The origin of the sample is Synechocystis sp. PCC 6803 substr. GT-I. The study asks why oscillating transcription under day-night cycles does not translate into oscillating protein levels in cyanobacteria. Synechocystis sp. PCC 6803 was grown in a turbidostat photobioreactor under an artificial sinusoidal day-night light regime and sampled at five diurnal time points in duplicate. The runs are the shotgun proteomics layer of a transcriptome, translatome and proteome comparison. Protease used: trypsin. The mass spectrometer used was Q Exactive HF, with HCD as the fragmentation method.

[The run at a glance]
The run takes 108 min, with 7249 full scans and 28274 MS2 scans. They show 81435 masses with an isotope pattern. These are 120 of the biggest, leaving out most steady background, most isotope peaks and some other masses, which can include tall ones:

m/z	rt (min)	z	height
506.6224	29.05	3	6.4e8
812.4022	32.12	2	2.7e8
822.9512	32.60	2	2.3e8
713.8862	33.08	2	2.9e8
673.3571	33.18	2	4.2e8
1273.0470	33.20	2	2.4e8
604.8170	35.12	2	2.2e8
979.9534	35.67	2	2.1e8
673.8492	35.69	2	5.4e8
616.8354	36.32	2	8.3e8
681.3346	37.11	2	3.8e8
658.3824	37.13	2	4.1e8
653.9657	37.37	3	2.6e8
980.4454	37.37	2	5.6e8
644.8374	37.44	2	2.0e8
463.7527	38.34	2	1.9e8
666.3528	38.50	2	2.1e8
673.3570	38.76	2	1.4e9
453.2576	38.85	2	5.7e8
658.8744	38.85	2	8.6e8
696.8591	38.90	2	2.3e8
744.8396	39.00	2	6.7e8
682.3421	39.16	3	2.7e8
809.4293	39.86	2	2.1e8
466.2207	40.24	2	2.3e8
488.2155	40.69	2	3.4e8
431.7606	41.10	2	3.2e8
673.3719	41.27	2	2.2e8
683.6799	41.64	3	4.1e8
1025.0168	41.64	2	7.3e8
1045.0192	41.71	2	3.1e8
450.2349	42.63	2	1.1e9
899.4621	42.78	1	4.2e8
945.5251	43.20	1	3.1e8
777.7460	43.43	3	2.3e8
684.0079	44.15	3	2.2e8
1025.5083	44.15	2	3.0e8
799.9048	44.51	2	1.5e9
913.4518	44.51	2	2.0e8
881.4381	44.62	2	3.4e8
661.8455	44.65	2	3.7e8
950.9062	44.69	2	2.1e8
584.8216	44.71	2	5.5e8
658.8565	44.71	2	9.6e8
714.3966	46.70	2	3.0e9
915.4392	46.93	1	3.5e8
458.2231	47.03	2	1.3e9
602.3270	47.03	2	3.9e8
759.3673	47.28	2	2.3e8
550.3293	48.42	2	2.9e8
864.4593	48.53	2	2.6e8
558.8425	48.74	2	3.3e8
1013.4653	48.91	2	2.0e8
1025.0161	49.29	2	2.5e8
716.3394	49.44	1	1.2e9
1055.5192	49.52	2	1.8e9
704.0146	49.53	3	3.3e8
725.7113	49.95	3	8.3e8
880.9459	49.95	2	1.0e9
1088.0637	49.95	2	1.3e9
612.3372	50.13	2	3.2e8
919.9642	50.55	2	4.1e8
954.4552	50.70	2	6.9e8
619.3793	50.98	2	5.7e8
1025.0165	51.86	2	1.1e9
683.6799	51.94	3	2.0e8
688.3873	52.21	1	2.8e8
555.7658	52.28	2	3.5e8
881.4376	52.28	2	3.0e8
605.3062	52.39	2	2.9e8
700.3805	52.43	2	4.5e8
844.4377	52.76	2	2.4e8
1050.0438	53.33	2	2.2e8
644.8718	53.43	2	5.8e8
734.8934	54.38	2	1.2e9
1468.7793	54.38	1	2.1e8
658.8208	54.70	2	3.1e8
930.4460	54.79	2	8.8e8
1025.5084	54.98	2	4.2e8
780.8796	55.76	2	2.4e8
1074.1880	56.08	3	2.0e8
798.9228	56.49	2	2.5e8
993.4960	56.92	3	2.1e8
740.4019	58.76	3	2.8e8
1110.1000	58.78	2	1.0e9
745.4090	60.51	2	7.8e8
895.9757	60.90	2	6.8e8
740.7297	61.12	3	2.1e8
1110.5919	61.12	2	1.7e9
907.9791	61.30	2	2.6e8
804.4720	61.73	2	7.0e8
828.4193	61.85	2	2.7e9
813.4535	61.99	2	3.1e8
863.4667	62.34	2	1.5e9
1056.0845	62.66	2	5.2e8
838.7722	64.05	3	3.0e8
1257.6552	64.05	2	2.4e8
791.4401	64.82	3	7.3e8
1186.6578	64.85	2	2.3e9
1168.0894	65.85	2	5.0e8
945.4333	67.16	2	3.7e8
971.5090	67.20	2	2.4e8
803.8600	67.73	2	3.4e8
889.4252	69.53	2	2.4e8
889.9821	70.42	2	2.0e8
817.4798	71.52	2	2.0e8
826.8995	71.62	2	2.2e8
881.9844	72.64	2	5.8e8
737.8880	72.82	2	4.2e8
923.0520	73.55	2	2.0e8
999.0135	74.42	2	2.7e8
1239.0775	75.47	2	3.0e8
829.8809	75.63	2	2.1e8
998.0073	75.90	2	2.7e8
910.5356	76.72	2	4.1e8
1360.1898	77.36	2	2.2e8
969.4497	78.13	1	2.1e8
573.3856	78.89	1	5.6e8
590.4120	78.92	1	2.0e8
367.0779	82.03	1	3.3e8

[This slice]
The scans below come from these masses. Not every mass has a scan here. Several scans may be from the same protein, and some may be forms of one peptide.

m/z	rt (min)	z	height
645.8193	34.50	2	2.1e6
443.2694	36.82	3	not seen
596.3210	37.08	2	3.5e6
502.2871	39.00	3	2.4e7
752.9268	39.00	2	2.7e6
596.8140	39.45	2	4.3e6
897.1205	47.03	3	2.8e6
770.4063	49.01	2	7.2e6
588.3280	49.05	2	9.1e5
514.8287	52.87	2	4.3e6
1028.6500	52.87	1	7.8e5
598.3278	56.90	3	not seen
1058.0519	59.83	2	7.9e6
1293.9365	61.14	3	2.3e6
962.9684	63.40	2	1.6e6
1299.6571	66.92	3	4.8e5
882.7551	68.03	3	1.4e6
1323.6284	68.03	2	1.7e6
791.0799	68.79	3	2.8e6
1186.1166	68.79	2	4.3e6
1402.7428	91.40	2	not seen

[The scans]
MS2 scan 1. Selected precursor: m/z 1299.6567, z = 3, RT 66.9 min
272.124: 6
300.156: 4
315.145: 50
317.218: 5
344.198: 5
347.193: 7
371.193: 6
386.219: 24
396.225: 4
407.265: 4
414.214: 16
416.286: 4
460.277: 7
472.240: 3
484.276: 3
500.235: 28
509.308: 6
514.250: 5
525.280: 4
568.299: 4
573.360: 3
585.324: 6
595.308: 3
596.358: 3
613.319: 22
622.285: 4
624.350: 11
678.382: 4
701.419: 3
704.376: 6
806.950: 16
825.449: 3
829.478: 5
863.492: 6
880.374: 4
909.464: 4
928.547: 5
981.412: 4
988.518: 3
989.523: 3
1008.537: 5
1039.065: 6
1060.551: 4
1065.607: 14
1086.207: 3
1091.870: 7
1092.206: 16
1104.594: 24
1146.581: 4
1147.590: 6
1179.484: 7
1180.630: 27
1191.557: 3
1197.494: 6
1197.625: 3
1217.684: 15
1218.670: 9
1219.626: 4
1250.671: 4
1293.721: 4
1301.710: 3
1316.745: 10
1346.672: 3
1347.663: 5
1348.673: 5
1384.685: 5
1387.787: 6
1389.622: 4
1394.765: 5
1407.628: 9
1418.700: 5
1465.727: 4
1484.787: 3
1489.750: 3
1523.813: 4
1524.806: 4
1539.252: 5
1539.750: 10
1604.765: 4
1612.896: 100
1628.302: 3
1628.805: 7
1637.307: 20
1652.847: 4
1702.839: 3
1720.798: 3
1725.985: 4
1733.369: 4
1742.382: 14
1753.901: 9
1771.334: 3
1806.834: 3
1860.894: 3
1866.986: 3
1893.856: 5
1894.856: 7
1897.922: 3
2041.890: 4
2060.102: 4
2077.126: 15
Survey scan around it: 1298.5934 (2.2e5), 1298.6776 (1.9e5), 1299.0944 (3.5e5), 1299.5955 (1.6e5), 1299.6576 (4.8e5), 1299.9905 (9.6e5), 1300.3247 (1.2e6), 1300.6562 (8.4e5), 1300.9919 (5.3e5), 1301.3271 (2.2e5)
Candidate: AWGVPIPVFYDEETSEPLLTEETIN[Deamidated]HVQQIIAEK
Confidence in the match: firm, 99%
Peak assignments:
b3 315.145
int PVF 344.198
y3 347.193
a4 386.219
int VPIP 407.265
b4 414.214
y4 460.277
y5 573.360
a6 596.358
int PVFYD 622.285
b6 624.350
y6 701.419
y7 829.478
y8 928.547
y18++ 1039.065
y9 1065.607
y10 1180.630
y21++ 1197.625
y11 1293.721
y12 1394.765
y25++ 1465.727
y13 1523.813
y13 isotope 1524.806
y26++ 1539.252
y26++ isotope 1539.750
b14 1604.765
y28-H2O++ 1628.302
y28-NH3++ 1628.805
y28++ 1637.307
y14 1652.847
y30-H2O++ 1733.369
y30++ 1742.382
y15 1753.901
y16 1866.986
y18-NH3 2060.102
y18 2077.126

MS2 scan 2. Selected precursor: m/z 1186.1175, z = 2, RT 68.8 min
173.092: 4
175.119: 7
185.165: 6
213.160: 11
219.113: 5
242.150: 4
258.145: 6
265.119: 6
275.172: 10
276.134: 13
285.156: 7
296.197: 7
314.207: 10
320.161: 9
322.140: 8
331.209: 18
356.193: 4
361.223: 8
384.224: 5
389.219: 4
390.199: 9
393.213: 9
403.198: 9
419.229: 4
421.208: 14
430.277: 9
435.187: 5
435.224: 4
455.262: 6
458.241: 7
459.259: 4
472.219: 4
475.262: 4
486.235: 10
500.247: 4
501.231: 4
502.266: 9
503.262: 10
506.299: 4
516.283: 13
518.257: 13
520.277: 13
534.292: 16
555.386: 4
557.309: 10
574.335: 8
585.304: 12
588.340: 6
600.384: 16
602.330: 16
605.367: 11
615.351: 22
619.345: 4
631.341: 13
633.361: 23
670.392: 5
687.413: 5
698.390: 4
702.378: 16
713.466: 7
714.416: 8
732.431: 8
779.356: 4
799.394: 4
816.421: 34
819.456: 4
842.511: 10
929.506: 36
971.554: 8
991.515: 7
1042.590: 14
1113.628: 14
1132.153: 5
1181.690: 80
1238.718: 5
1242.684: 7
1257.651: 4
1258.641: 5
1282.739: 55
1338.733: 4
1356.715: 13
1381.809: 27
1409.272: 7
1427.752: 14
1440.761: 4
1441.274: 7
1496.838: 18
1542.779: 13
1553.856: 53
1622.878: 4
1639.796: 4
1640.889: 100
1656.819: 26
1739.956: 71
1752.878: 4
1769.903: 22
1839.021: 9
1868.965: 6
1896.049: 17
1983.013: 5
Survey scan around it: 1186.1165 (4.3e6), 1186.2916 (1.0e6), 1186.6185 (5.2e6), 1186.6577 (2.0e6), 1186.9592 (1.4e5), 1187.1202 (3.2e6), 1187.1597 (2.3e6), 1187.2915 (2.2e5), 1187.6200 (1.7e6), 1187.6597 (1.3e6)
Candidate: FAGLNVLNDANEAIINALQDQK
Confidence in the match: firm, 99%
Peak assignments:
b2 219.113
int AGL 242.150
y2-NH3 258.145
y2 275.172
b3 276.134
int GLN 285.156
int AGLN 356.193
a4 361.223
int GLNV 384.224
b4 389.219
y3 390.199
b5-NH3 486.235
y4-H2O 500.247
y4-NH3 501.231
b5 503.262
y4 518.257
a6 574.335
b6-NH3 585.304
b6 602.330
y5 631.341
b7-NH3 698.390
y6 702.378
y7-NH3 799.394
y7 816.421
y8 929.506
y9 1042.590
y10 1113.628
y12 1356.715
y13 1427.752
y14 1542.779
y15-NH3 1639.796
y15 1656.819
y16-NH3 1752.878
y16 1769.903
y17 1868.965
y18 1983.013
Likely also present: LVTYGVVSGDVTPIEEIGLVGVR, charge 2, m/z 1186.66; its peaks: y1 175.119, b2 213.160, b3 314.207, y3 331.209, y4 430.277, b5 534.292, y6 600.384, b6 633.361, y7 713.466, b7 732.431, b8 819.456, y8 842.511, y9 971.554, b10 991.515, y11 1181.690, y12 1282.739, y13 1381.809, y14 1496.838, y15 1553.856, y16 1640.889, y17 1739.956, y18 1839.021, y19 1896.049

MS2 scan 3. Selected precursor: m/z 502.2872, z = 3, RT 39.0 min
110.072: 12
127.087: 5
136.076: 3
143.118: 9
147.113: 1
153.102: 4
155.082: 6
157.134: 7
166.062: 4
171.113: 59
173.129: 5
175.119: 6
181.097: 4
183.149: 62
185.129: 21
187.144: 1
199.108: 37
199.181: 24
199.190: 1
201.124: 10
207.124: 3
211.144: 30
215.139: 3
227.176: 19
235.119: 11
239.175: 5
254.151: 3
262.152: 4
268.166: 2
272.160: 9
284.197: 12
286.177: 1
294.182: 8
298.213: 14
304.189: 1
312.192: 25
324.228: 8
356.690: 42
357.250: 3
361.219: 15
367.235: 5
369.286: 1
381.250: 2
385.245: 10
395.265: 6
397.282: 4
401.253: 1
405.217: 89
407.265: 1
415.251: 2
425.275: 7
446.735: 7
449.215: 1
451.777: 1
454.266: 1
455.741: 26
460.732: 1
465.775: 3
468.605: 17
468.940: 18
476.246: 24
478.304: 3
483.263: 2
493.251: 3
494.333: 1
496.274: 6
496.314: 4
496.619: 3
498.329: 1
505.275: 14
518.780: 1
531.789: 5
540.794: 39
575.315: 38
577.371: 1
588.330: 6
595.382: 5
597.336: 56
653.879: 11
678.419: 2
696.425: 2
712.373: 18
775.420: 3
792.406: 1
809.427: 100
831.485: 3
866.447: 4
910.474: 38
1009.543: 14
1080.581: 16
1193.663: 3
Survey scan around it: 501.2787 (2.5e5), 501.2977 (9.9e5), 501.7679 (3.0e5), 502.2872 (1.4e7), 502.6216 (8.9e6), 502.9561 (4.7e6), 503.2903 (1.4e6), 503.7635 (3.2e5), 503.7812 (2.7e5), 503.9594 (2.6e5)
Candidate: TPILAVTPHVDVSR
Confidence in the match: firm, 99%
Peak assignments:
immonium H 110.072
int LA-CO 157.134
a2 171.113
int VT-CO 173.129
y1 175.119
b2-H2O 181.097
int PI-CO 183.149
int LA 185.129
b2 199.108
int IL-CO 199.181
int VT 201.124
int PH-CO 207.124
int PI 211.144
int IL 227.176
int PH 235.119
int AVT-H2O 254.151
y2 262.152
int AVT 272.160
a3 284.197
b3-H2O 294.182
int ILA 298.213
b3 312.192
int PIL 324.228
y6++ 356.690
y3 361.219
int LAVT 385.245
int PILA 395.265
a4 397.282
y7++ 405.217
b4-H2O 407.265
b4 425.275
y8-H2O++ 446.735
int PHVD 449.215
y8++ 455.741
b9++ 465.775
y13+++ 468.605
y13+++ isotope 468.940
y4 476.246
b5-H2O 478.304
int PILAV 494.333
b5 496.314
y9++ 505.275
y10-H2O++ 531.789
y10++ 540.794
y5 575.315
b6-H2O 577.371
y11-H2O++ 588.330
b6 595.382
y11++ 597.336
y12++ 653.879
b7-H2O 678.419
b7 696.425
y6 712.373
y7-NH3 792.406
y7 809.427
y8 910.474
y9 1009.543
y10 1080.581
y11 1193.663

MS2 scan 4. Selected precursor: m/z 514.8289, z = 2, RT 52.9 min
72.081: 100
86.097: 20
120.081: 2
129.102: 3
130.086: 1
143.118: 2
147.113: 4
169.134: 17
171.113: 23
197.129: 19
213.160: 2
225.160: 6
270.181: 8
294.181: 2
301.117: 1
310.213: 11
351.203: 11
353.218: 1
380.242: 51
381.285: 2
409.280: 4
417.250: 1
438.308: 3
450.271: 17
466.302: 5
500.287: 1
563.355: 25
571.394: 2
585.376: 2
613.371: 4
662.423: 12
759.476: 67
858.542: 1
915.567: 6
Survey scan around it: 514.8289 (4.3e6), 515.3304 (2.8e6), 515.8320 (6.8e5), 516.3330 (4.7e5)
Candidate: LGVPVIVGFK
Confidence in the match: firm, 99%
Peak assignments:
immonium V 72.081
immonium L/I 86.097
immonium F 120.081
y1-H2O 129.102
y1-NH3 130.086
a2 143.118
y1 147.113
int VP-CO 169.134
b2 171.113
int VP 197.129
int VI 213.160
b3 270.181
y2 294.181
int PVI 310.213
y3 351.203
int GVPV 353.218
y7++ 380.242
int VPVI 409.280
int IVGF 417.250
a5 438.308
y4 450.271
b5 466.302
y5 563.355
int PVIVGF 613.371
y6 662.423
y7 759.476
y8 858.542
y9 915.567

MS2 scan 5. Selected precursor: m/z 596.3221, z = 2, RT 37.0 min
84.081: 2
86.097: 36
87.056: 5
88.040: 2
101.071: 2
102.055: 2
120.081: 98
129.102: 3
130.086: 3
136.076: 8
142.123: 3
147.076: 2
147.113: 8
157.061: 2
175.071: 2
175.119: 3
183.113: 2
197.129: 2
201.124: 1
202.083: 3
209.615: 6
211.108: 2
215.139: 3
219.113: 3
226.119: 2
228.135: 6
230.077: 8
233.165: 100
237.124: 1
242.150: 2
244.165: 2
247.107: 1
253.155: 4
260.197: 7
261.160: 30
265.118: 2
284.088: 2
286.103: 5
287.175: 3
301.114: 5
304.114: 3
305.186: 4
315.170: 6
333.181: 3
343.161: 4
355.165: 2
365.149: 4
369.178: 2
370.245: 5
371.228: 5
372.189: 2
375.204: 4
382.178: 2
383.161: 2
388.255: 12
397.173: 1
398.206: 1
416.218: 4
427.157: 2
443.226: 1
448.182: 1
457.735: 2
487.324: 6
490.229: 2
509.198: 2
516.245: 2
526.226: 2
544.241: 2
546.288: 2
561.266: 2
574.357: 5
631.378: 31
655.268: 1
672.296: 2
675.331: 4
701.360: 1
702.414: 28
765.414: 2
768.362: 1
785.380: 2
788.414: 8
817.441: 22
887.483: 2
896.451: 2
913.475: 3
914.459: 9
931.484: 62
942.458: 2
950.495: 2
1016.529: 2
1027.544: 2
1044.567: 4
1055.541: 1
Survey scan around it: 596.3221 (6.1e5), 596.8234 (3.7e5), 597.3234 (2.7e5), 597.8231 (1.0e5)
Candidate: FLNDAGSVQLK
Confidence in the match: firm, 99%
Peak assignments:
immonium K-NH3 84.081
immonium L/I 86.097
immonium N 87.056
immonium D 88.040
immonium Q 101.071
immonium F 120.081
y1-H2O 129.102
y1-NH3 130.086
y1 147.113
int ND-CO 202.083
int LN 228.135
int ND 230.077
a2 233.165
int QL 242.150
y2 260.197
b2 261.160
int NDA 301.114
int LND 343.161
y3-H2O 370.245
y3-NH3 371.228
int GSVQ 372.189
b3 375.204
y3 388.255
y9-NH3++ 457.735
y4 487.324
b4 490.229
b5-NH3 544.241
b5 561.266
y5 574.357
y6 631.378
y7 702.414
y8 817.441
y9-H2O 913.475
y9-NH3 914.459
y9 931.484
y10-NH3 1027.544
y10 1044.567
Likely also present: SSEVLEEIER, charge 2, m/z 595.80; its peaks: b2 175.071, y1 175.119, b3 304.114, y4 546.288, y5 675.331, y6 788.414, y7 887.483, y8 1016.529

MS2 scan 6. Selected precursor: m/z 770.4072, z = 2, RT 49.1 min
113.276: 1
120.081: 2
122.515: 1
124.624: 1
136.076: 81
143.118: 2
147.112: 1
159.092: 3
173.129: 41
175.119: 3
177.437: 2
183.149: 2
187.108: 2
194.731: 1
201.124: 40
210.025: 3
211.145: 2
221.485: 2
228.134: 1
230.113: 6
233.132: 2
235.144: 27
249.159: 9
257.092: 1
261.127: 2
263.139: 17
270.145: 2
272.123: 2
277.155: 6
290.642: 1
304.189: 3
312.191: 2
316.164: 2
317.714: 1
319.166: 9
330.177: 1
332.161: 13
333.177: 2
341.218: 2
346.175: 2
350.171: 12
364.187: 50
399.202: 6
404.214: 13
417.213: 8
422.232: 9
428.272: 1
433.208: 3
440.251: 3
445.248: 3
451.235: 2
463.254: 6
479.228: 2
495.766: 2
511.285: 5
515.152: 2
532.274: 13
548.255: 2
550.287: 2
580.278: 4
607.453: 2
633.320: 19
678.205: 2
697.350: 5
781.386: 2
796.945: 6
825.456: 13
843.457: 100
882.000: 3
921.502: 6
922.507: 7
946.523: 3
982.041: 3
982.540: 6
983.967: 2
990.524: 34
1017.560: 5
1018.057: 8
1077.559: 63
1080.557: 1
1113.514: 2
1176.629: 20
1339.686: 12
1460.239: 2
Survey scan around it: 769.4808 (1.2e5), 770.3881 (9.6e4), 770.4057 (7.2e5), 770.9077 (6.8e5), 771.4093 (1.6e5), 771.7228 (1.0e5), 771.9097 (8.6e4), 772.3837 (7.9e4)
Candidate: SIYVSFPITQAGEK
Confidence in the match: firm, 99%
Peak assignments:
immonium F 120.081
immonium Y 136.076
y1 147.112
a2 173.129
int PI-CO 183.149
int VS 187.108
b2 201.124
int PI 211.145
int TQ 230.113
int YV-CO 235.144
int IY-CO 249.159
int YV 263.139
int IY 277.155
int PIT 312.191
int SFP 332.161
y3 333.177
b3-H2O 346.175
int YVS 350.171
b3 364.187
y4 404.214
y8++ 422.232
int PITQ 440.251
b4-H2O 445.248
b4 463.254
y9++ 495.766
int PITQA 511.285
y5 532.274
b5 550.287
y6 633.320
b6 697.350
y8 843.457
y9 990.524
y10 1077.559
y11 1176.629
y12 1339.686

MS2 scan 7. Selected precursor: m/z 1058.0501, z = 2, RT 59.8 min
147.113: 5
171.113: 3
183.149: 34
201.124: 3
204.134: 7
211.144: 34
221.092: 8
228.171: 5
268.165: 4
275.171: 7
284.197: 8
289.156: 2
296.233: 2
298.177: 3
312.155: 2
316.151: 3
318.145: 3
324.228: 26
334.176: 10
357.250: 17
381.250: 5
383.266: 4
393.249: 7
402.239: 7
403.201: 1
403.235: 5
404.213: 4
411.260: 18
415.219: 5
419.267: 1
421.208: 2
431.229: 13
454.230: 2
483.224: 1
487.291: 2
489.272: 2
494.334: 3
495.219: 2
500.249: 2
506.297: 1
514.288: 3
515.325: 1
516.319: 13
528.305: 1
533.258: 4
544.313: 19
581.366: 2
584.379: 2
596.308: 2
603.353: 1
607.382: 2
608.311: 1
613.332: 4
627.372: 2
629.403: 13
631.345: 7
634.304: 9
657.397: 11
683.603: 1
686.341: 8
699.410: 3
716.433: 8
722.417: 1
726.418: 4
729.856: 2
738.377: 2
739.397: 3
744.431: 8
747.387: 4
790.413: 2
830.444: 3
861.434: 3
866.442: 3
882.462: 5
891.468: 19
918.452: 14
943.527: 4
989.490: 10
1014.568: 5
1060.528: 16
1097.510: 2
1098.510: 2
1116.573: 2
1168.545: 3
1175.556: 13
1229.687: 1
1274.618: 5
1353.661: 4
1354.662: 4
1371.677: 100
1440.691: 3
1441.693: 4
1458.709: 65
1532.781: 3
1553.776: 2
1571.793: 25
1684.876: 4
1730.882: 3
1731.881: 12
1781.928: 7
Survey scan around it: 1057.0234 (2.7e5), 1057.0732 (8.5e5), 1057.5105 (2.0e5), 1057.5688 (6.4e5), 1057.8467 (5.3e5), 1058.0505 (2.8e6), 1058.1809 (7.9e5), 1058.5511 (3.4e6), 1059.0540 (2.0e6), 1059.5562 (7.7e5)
Candidate: YGLPILSPVDAAGNLTEEAGK
Confidence in the match: firm, 99%
Peak assignments:
y1 147.113
int GL 171.113
int LP-CO 183.149
int LS 201.124
y2 204.134
int LP 211.144
b2 221.092
int GLP 268.165
y3 275.171
int LSP 298.177
int PVD 312.155
int LPI 324.228
b3 334.176
int GLPI 381.250
a4 403.235
y4 404.213
int PILS 411.260
b4 431.229
int PVDAA 454.230
a5 516.319
y5 533.258
b5 544.313
int PILSPV 607.382
a6 629.403
y6 634.304
b6 657.397
y14++ 686.341
a7 716.433
b7-H2O 726.418
y15++ 729.856
b7 744.431
y7 747.387
y8 861.434
y18-H2O++ 882.462
y18++ 891.468
y9 918.452
y10 989.490
y11 1060.528
y12 1175.556
y13 1274.618
y14-H2O 1353.661
y14-H2O isotope 1354.662
y14 1371.677
y15-H2O 1440.691
y15-NH3 1441.693
y15 1458.709
y16-H2O 1553.776
y16 1571.793
y17 1684.876
y18 1781.928

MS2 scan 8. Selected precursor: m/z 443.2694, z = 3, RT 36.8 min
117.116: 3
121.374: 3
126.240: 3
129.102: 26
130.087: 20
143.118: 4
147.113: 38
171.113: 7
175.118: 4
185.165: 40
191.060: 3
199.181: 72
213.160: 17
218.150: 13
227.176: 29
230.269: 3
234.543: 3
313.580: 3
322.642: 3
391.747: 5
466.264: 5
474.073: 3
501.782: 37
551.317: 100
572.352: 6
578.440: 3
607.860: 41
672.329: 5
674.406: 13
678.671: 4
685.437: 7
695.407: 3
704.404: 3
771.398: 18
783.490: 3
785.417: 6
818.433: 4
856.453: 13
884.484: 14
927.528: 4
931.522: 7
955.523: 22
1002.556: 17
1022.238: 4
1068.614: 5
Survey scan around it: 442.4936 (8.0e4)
Candidate: ILVALDRSELAK
Confidence in the match: firm, 99%
Peak assignments:
y1-H2O 129.102
y1-NH3 130.087
int VA-CO 143.118
y1 147.113
int VA 171.113
int LV-CO 185.165
a2 199.181
int LV 213.160
y2 218.150
b2 227.176
y8++ 466.264
y9++ 501.782
y10++ 551.317
y11++ 607.860
y7 818.433
y8 931.522
y9 1002.556

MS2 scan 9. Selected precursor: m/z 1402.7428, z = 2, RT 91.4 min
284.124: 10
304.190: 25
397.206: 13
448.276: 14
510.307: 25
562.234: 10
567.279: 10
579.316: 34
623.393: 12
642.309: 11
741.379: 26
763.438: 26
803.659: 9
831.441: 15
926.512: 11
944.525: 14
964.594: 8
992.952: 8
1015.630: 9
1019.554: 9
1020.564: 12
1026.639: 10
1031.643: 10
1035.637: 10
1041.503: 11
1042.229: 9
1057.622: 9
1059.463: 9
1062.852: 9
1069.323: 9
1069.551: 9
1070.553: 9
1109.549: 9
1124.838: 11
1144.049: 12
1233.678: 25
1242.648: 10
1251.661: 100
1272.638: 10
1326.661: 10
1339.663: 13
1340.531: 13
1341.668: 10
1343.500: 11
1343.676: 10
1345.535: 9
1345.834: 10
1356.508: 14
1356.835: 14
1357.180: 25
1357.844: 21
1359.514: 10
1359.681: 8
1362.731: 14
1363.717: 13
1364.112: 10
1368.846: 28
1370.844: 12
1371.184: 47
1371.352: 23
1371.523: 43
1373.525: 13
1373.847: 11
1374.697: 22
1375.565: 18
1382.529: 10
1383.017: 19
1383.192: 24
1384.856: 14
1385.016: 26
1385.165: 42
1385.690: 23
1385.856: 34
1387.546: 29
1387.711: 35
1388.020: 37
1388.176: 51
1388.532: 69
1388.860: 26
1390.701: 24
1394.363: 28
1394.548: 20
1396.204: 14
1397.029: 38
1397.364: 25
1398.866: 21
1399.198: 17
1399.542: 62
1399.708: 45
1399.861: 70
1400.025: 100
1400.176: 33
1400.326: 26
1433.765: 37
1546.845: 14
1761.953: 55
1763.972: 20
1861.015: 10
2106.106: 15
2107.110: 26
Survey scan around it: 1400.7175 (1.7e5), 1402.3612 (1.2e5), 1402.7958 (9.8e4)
Candidate: TSIPN[Deamidated]AISSAVSQIAETLNAAAIMSLTK via the M+1 peak
Confidence in the match: good, 90%
Peak assignments:
y4 448.276
b6-H2O 567.279
y5 579.316
y7 763.438
y10 1019.554
y10 isotope 1020.564
y12 1233.678
y25-H2O++ 1242.648
y25++ 1251.661
y13 1362.731
y14 1433.765
y15 1546.845
y17 1761.953
y18 1861.015
y21 2106.106
y21 isotope 2107.110

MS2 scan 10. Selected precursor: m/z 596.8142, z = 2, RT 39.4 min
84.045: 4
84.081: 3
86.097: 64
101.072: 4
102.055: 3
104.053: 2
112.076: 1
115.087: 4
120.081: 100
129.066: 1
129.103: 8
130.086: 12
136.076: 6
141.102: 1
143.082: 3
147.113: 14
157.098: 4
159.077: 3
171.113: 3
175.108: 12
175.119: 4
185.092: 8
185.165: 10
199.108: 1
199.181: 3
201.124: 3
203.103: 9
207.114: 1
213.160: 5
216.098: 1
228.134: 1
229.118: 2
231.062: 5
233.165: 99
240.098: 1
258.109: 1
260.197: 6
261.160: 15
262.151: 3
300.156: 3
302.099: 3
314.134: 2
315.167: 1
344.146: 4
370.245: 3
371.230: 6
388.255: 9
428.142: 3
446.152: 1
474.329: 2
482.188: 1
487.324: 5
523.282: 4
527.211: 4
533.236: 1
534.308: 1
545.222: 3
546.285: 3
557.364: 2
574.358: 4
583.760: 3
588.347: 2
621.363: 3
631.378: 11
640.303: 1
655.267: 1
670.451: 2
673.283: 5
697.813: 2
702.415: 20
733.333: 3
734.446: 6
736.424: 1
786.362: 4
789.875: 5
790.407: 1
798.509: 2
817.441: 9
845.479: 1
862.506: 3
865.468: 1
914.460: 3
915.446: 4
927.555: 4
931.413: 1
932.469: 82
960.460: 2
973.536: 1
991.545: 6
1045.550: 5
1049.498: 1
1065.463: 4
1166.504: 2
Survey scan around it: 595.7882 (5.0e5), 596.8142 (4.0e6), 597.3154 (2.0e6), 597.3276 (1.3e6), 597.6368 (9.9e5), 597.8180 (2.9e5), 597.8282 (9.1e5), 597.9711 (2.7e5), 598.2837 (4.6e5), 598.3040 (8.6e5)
Compared with scan 5, this peptide measures about 0.98 Da heavier. Shared peaks include scan 5's y1, y2, y3, y4, y5, y6, y7 and y8. Shifted by that mass: that scan's y9 to 932.469, y10 to 1045.550.
Candidate: FLN[Deamidated]DAGSVQLK
Confidence in the match: firm, 99%
Peak assignments:
immonium Q-NH3 84.045
immonium K-NH3 84.081
immonium L/I 86.097
immonium Q 101.072
immonium F 120.081
int AG 129.066
y1-H2O 129.103
y1-NH3 130.086
y1 147.113
int LN[Deamidated]-CO 201.124
int AGS 216.098
int VQ 228.134
int LN[Deamidated] 229.118
int N[Deamidated]D 231.062
a2 233.165
y2 260.197
b2 261.160
int N[Deamidated]DA 302.099
int SVQ 315.167
int LN[Deamidated]D 344.146
y3-H2O 370.245
y3-NH3 371.230
y3 388.255
y4 487.324
y10++ 523.282
b5-NH3 545.222
y5 574.358
y6 631.378
y7 702.415
y8 817.441
y9-H2O 914.460
y9-NH3 915.446
y9 932.469
y10 1045.550

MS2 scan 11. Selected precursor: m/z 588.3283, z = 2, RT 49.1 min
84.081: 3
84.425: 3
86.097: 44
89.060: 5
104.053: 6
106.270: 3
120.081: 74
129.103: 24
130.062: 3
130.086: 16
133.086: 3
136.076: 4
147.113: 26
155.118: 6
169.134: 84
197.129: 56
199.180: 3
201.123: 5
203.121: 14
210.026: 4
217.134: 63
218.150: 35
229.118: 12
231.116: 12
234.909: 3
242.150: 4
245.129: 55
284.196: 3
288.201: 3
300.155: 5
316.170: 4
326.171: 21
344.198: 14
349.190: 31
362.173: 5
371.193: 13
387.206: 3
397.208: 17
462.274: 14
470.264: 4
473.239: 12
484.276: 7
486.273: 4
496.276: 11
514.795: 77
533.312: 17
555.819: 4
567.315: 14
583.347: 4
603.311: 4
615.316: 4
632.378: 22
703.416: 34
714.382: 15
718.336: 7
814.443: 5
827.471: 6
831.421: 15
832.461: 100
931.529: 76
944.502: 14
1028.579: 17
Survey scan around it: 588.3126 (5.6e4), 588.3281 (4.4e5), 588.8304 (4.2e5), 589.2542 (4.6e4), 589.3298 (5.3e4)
Candidate: FPVEAVAIMAK
Confidence in the match: firm, 99%
Peak assignments:
immonium K-NH3 84.081
immonium L/I 86.097
immonium M 104.053
immonium F 120.081
y1-H2O 129.103
y1-NH3 130.086
y1 147.113
int PV-CO 169.134
int PV 197.129
y2-NH3 201.123
a2 217.134
y2 218.150
int VE 229.118
int AVA 242.150
b2 245.129
int VAI 284.196
int VEA 300.155
int AIM 316.170
int PVE 326.171
b3 344.198
y3 349.190
int EAVA 371.193
int AIMA 387.206
int PVEA 397.208
y4 462.274
b4 473.239
int PVEAV 496.276
y10++ 514.795
y5 533.312
int PVEAVA 567.315
y6 632.378
y7 703.416
b7 714.382
y8-H2O 814.443
b8 827.471
y8 832.461
y9 931.529
y10 1028.579

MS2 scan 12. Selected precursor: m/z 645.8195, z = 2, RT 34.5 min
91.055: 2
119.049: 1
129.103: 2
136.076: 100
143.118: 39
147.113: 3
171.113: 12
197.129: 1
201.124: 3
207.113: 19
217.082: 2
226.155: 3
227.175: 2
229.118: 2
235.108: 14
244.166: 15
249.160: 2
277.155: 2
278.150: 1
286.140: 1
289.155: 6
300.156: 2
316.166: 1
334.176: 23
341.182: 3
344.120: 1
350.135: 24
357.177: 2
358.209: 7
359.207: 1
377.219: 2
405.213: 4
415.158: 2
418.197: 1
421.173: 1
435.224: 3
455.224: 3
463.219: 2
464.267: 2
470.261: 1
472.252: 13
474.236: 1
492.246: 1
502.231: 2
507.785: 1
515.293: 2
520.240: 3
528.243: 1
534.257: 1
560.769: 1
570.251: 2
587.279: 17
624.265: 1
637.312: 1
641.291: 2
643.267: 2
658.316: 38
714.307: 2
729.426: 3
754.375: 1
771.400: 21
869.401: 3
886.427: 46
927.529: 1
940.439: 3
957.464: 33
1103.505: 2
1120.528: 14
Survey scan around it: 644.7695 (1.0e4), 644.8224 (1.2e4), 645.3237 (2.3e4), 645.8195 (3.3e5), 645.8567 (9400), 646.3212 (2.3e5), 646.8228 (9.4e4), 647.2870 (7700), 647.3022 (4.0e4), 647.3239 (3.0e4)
Candidate: GIYADLADNNPK
Confidence in the match: firm, 99%
Peak assignments:
y1-H2O 129.103
immonium Y 136.076
a2 143.118
y1 147.113
b2 171.113
int DL-CO 201.124
int YA-CO 207.113
y2-H2O 226.155
int DL 229.118
int YA 235.108
y2 244.166
int IY-CO 249.160
int IY 277.155
int ADL 300.156
b3-H2O 316.166
b3 334.176
y3-NH3 341.182
int DNN 344.120
int YAD 350.135
y3 358.209
a4 377.219
b4 405.213
int ADNN 415.158
y4-NH3 455.224
int IYAD 463.219
y4 472.252
a5 492.246
b5-H2O 502.231
b5 520.240
y10++ 560.769
y5-NH3 570.251
y5 587.279
p-NH3++ 637.312
y6-NH3 641.291
y6 658.316
y7-NH3 754.375
y7 771.400
y8-NH3 869.401
y8 886.427
y9-NH3 940.439
y9 957.464
y10-NH3 1103.505
y10 1120.528

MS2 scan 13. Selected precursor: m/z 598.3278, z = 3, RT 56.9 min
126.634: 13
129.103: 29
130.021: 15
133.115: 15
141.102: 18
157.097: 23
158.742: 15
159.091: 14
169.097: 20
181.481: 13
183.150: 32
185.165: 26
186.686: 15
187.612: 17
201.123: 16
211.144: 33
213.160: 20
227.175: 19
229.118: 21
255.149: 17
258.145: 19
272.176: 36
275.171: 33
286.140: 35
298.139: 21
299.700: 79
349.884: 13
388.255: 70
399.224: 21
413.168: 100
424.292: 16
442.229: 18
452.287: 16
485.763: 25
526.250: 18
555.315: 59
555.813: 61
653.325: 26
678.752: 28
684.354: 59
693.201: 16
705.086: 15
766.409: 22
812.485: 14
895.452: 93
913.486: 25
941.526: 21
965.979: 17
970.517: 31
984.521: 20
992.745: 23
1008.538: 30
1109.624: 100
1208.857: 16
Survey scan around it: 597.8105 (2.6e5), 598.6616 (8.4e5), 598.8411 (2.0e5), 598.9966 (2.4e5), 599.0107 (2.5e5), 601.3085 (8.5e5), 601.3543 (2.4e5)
Candidate: GDLGVELPAEDVPILQK
Confidence in the match: firm, 99%
Peak assignments:
y1-H2O 129.103
a3 258.145
y2 275.171
b3 286.140
int PAE 298.139
y5++ 299.700
y3 388.255
int LGVE 399.224
int PAED 413.168
b5 442.229
int PILQ 452.287
y10++ 555.315
y10++ isotope 555.813
b7 684.354
y7 812.485
y8 941.526
y10 1109.624

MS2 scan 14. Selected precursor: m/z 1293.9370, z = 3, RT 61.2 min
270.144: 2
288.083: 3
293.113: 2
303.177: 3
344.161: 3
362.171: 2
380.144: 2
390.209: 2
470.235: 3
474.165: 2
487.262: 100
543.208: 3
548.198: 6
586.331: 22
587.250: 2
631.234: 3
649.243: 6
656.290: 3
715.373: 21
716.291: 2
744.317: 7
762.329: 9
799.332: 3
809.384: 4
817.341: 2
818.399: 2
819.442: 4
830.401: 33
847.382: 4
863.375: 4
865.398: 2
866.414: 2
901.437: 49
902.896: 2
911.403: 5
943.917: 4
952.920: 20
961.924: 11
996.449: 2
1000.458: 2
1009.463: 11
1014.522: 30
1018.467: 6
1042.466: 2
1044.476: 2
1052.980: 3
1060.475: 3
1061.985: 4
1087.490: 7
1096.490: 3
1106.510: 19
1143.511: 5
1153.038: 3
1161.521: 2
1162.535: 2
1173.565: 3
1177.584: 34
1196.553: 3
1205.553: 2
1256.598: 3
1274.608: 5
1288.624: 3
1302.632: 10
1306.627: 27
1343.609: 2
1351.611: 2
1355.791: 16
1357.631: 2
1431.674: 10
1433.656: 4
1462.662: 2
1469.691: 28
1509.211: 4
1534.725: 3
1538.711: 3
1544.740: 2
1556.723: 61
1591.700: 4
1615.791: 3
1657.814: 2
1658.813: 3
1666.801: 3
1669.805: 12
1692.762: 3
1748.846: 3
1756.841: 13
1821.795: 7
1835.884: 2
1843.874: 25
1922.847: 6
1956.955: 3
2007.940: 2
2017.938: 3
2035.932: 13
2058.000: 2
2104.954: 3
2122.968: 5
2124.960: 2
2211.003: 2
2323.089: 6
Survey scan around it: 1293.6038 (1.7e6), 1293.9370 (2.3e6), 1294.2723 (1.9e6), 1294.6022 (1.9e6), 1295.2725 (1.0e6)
Candidate: N[Deamidated]GDPYTLTSRPVEC[Carbamidomethyl]TETISSISYEYLADEVPSGAR via the M+1 peak
Confidence in the match: good, 90%
Peak assignments:
b3 288.083
int YE 293.113
y3 303.177
int PYT-H2O 344.161
int PYT 362.171
int SYE 380.144
y4 390.209
y5-NH3 470.235
y5 487.262
int SYEY 543.208
b5 548.198
y6 586.331
int PVEC[Carbamidomethyl]T 587.250
b6-H2O 631.234
b6 649.243
y7 715.373
int PVEC[Carbamidomethyl]TE 716.291
b7-H2O 744.317
b7 762.329
y8 830.401
b8 863.375
y9 901.437
b16-NH3++ 902.896
b16++ 911.403
b17-H2O++ 952.920
b17++ 961.924
b18-H2O++ 1009.463
y10 1014.522
b18++ 1018.467
b19-H2O++ 1052.980
b19++ 1061.985
b20-H2O++ 1096.490
b10 1106.510
b21-H2O++ 1153.038
y11 1177.584
b22-H2O++ 1196.553
b22++ 1205.553
y12-H2O 1288.624
b12 1302.632
y12 1306.627
b24++ 1351.611
b13 1431.674
y13 1469.691
y14-H2O 1538.711
y14 1556.723
b14 1591.700
y29++ 1615.791
y15 1669.805
b15 1692.762
y16 1756.841
b16 1821.795
y17 1843.874
b17 1922.847
y18 1956.955
a18 2007.940
b18 2035.932
y19 2058.000
b19-H2O 2104.954
b19 2122.968
b21 2323.089

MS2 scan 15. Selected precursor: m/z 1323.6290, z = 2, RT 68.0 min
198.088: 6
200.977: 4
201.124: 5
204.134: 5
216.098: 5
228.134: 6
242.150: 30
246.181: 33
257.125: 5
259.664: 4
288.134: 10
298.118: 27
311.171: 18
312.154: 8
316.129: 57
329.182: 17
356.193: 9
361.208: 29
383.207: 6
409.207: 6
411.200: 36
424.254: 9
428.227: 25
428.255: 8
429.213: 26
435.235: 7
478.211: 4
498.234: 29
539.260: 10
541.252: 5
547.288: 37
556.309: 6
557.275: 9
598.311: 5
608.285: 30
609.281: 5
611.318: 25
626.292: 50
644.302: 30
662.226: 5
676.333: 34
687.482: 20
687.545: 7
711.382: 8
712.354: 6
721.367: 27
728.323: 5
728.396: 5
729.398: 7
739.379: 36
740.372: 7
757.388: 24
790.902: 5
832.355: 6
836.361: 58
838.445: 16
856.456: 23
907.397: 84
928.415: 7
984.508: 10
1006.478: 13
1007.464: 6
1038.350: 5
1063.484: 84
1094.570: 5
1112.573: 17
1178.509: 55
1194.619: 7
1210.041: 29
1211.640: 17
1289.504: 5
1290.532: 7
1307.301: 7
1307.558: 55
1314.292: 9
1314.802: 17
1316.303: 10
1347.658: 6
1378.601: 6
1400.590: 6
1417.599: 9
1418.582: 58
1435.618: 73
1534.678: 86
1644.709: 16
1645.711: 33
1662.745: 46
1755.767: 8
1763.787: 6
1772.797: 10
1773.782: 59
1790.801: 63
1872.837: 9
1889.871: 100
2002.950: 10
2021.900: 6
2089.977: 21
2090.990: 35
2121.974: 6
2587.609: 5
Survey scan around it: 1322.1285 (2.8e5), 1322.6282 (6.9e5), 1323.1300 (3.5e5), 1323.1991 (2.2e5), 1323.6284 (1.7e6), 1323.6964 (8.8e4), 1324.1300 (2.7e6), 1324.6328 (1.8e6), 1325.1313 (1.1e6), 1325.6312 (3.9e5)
Candidate: EWLQSIVQQVQEDGVAC[Carbamidomethyl]EWDVK
Confidence in the match: firm, 99%
Peak assignments:
int QS-H2O 198.088
int SI 201.124
int QS 216.098
int VQ 228.134
int LQ 242.150
y2 246.181
int QQ 257.125
a2 288.134
b2-H2O 298.118
int LQS-H2O 311.171
b2 316.129
int LQS 329.182
int VQQ 356.193
y3 361.208
b3-H2O 411.200
int WLQ 428.227
b3 429.213
b4-H2O 539.260
y4 547.288
b4 557.275
b5-H2O 626.292
b5 644.302
y5 676.333
a6 729.398
b6-H2O 739.379
b6 757.388
y6 836.361
b7-H2O 838.445
b7 856.456
y7 907.397
b8 984.508
y9 1063.484
b9-H2O 1094.570
b9 1112.573
y10 1178.509
b10-NH3 1194.619
b10 1211.640
y11-NH3 1290.532
y11 1307.558
y12-H2O 1417.599
y12-NH3 1418.582
y12 1435.618
y13 1534.678
y14-NH3 1645.711
y14 1662.745
y15-H2O 1772.797
y15-NH3 1773.782
y15 1790.801
y16-NH3 1872.837
y16 1889.871
y17 2002.950
y18 2089.977
y18 isotope 2090.990

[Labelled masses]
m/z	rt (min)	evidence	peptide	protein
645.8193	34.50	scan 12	GIYADLADNNPK	ileS
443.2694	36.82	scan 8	ILVALDRSELAK	sll1388
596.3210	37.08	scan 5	FLNDAGSVQLK	pyk2
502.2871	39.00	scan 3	TPILAVTPHVDVSR	pyk2
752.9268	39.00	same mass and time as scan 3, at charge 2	TPILAVTPHVDVSR	pyk2
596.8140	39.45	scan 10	FLN[Deamidated]DAGSVQLK	pyk2
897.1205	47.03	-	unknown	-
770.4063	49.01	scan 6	SIYVSFPITQAGEK	ileS
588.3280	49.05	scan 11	FPVEAVAIMAK	pyk2
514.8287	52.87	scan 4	LGVPVIVGFK	pyk2
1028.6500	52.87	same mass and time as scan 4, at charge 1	LGVPVIVGFK	pyk2
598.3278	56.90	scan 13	GDLGVELPAEDVPILQK	pyk2
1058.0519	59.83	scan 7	YGLPILSPVDAAGNLTEEAGK	ileS
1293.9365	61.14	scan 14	N[Deamidated]GDPYTLTSRPVEC[Carbamidomethyl]TETISSISYEYLADEVPSGAR via the M+1 peak	pyk2
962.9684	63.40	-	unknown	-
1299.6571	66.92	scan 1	AWGVPIPVFYDEETSEPLLTEETIN[Deamidated]HVQQIIAEK	ileS
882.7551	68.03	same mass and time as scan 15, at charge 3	EWLQSIVQQVQEDGVAC[Carbamidomethyl]EWDVK	sll1388
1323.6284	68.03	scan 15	EWLQSIVQQVQEDGVAC[Carbamidomethyl]EWDVK	sll1388
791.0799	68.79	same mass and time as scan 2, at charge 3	FAGLNVLNDANEAIINALQDQK	ileS
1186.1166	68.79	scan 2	FAGLNVLNDANEAIINALQDQK	ileS
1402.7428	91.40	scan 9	TSIPN[Deamidated]AISSAVSQIAETLNAAAIMSLTK via the M+1 peak	pyk2

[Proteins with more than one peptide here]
- Scans 1, 2, 6, 7 and 12: 5 peptides of Isoleucine--tRNA ligase (ileS, P73505). These scans cover residues 39-50, 213-226, 357-399 and 475-508 of its 988 residues.
- Scans 3, 4, 5, 9, 10, 11, 13 and 14: 7 peptides of Pyruvate kinase 2 (pyk2, P73534). These scans cover residues 83-128, 252-268, 327-337, 357-384, 399-412 and 550-559 of its 591 residues.
- Scans 8 and 15: 2 peptides of Universal stress protein Sll1388 (sll1388, P74148). These scans cover residues 6-17 and 78-99 of its 154 residues.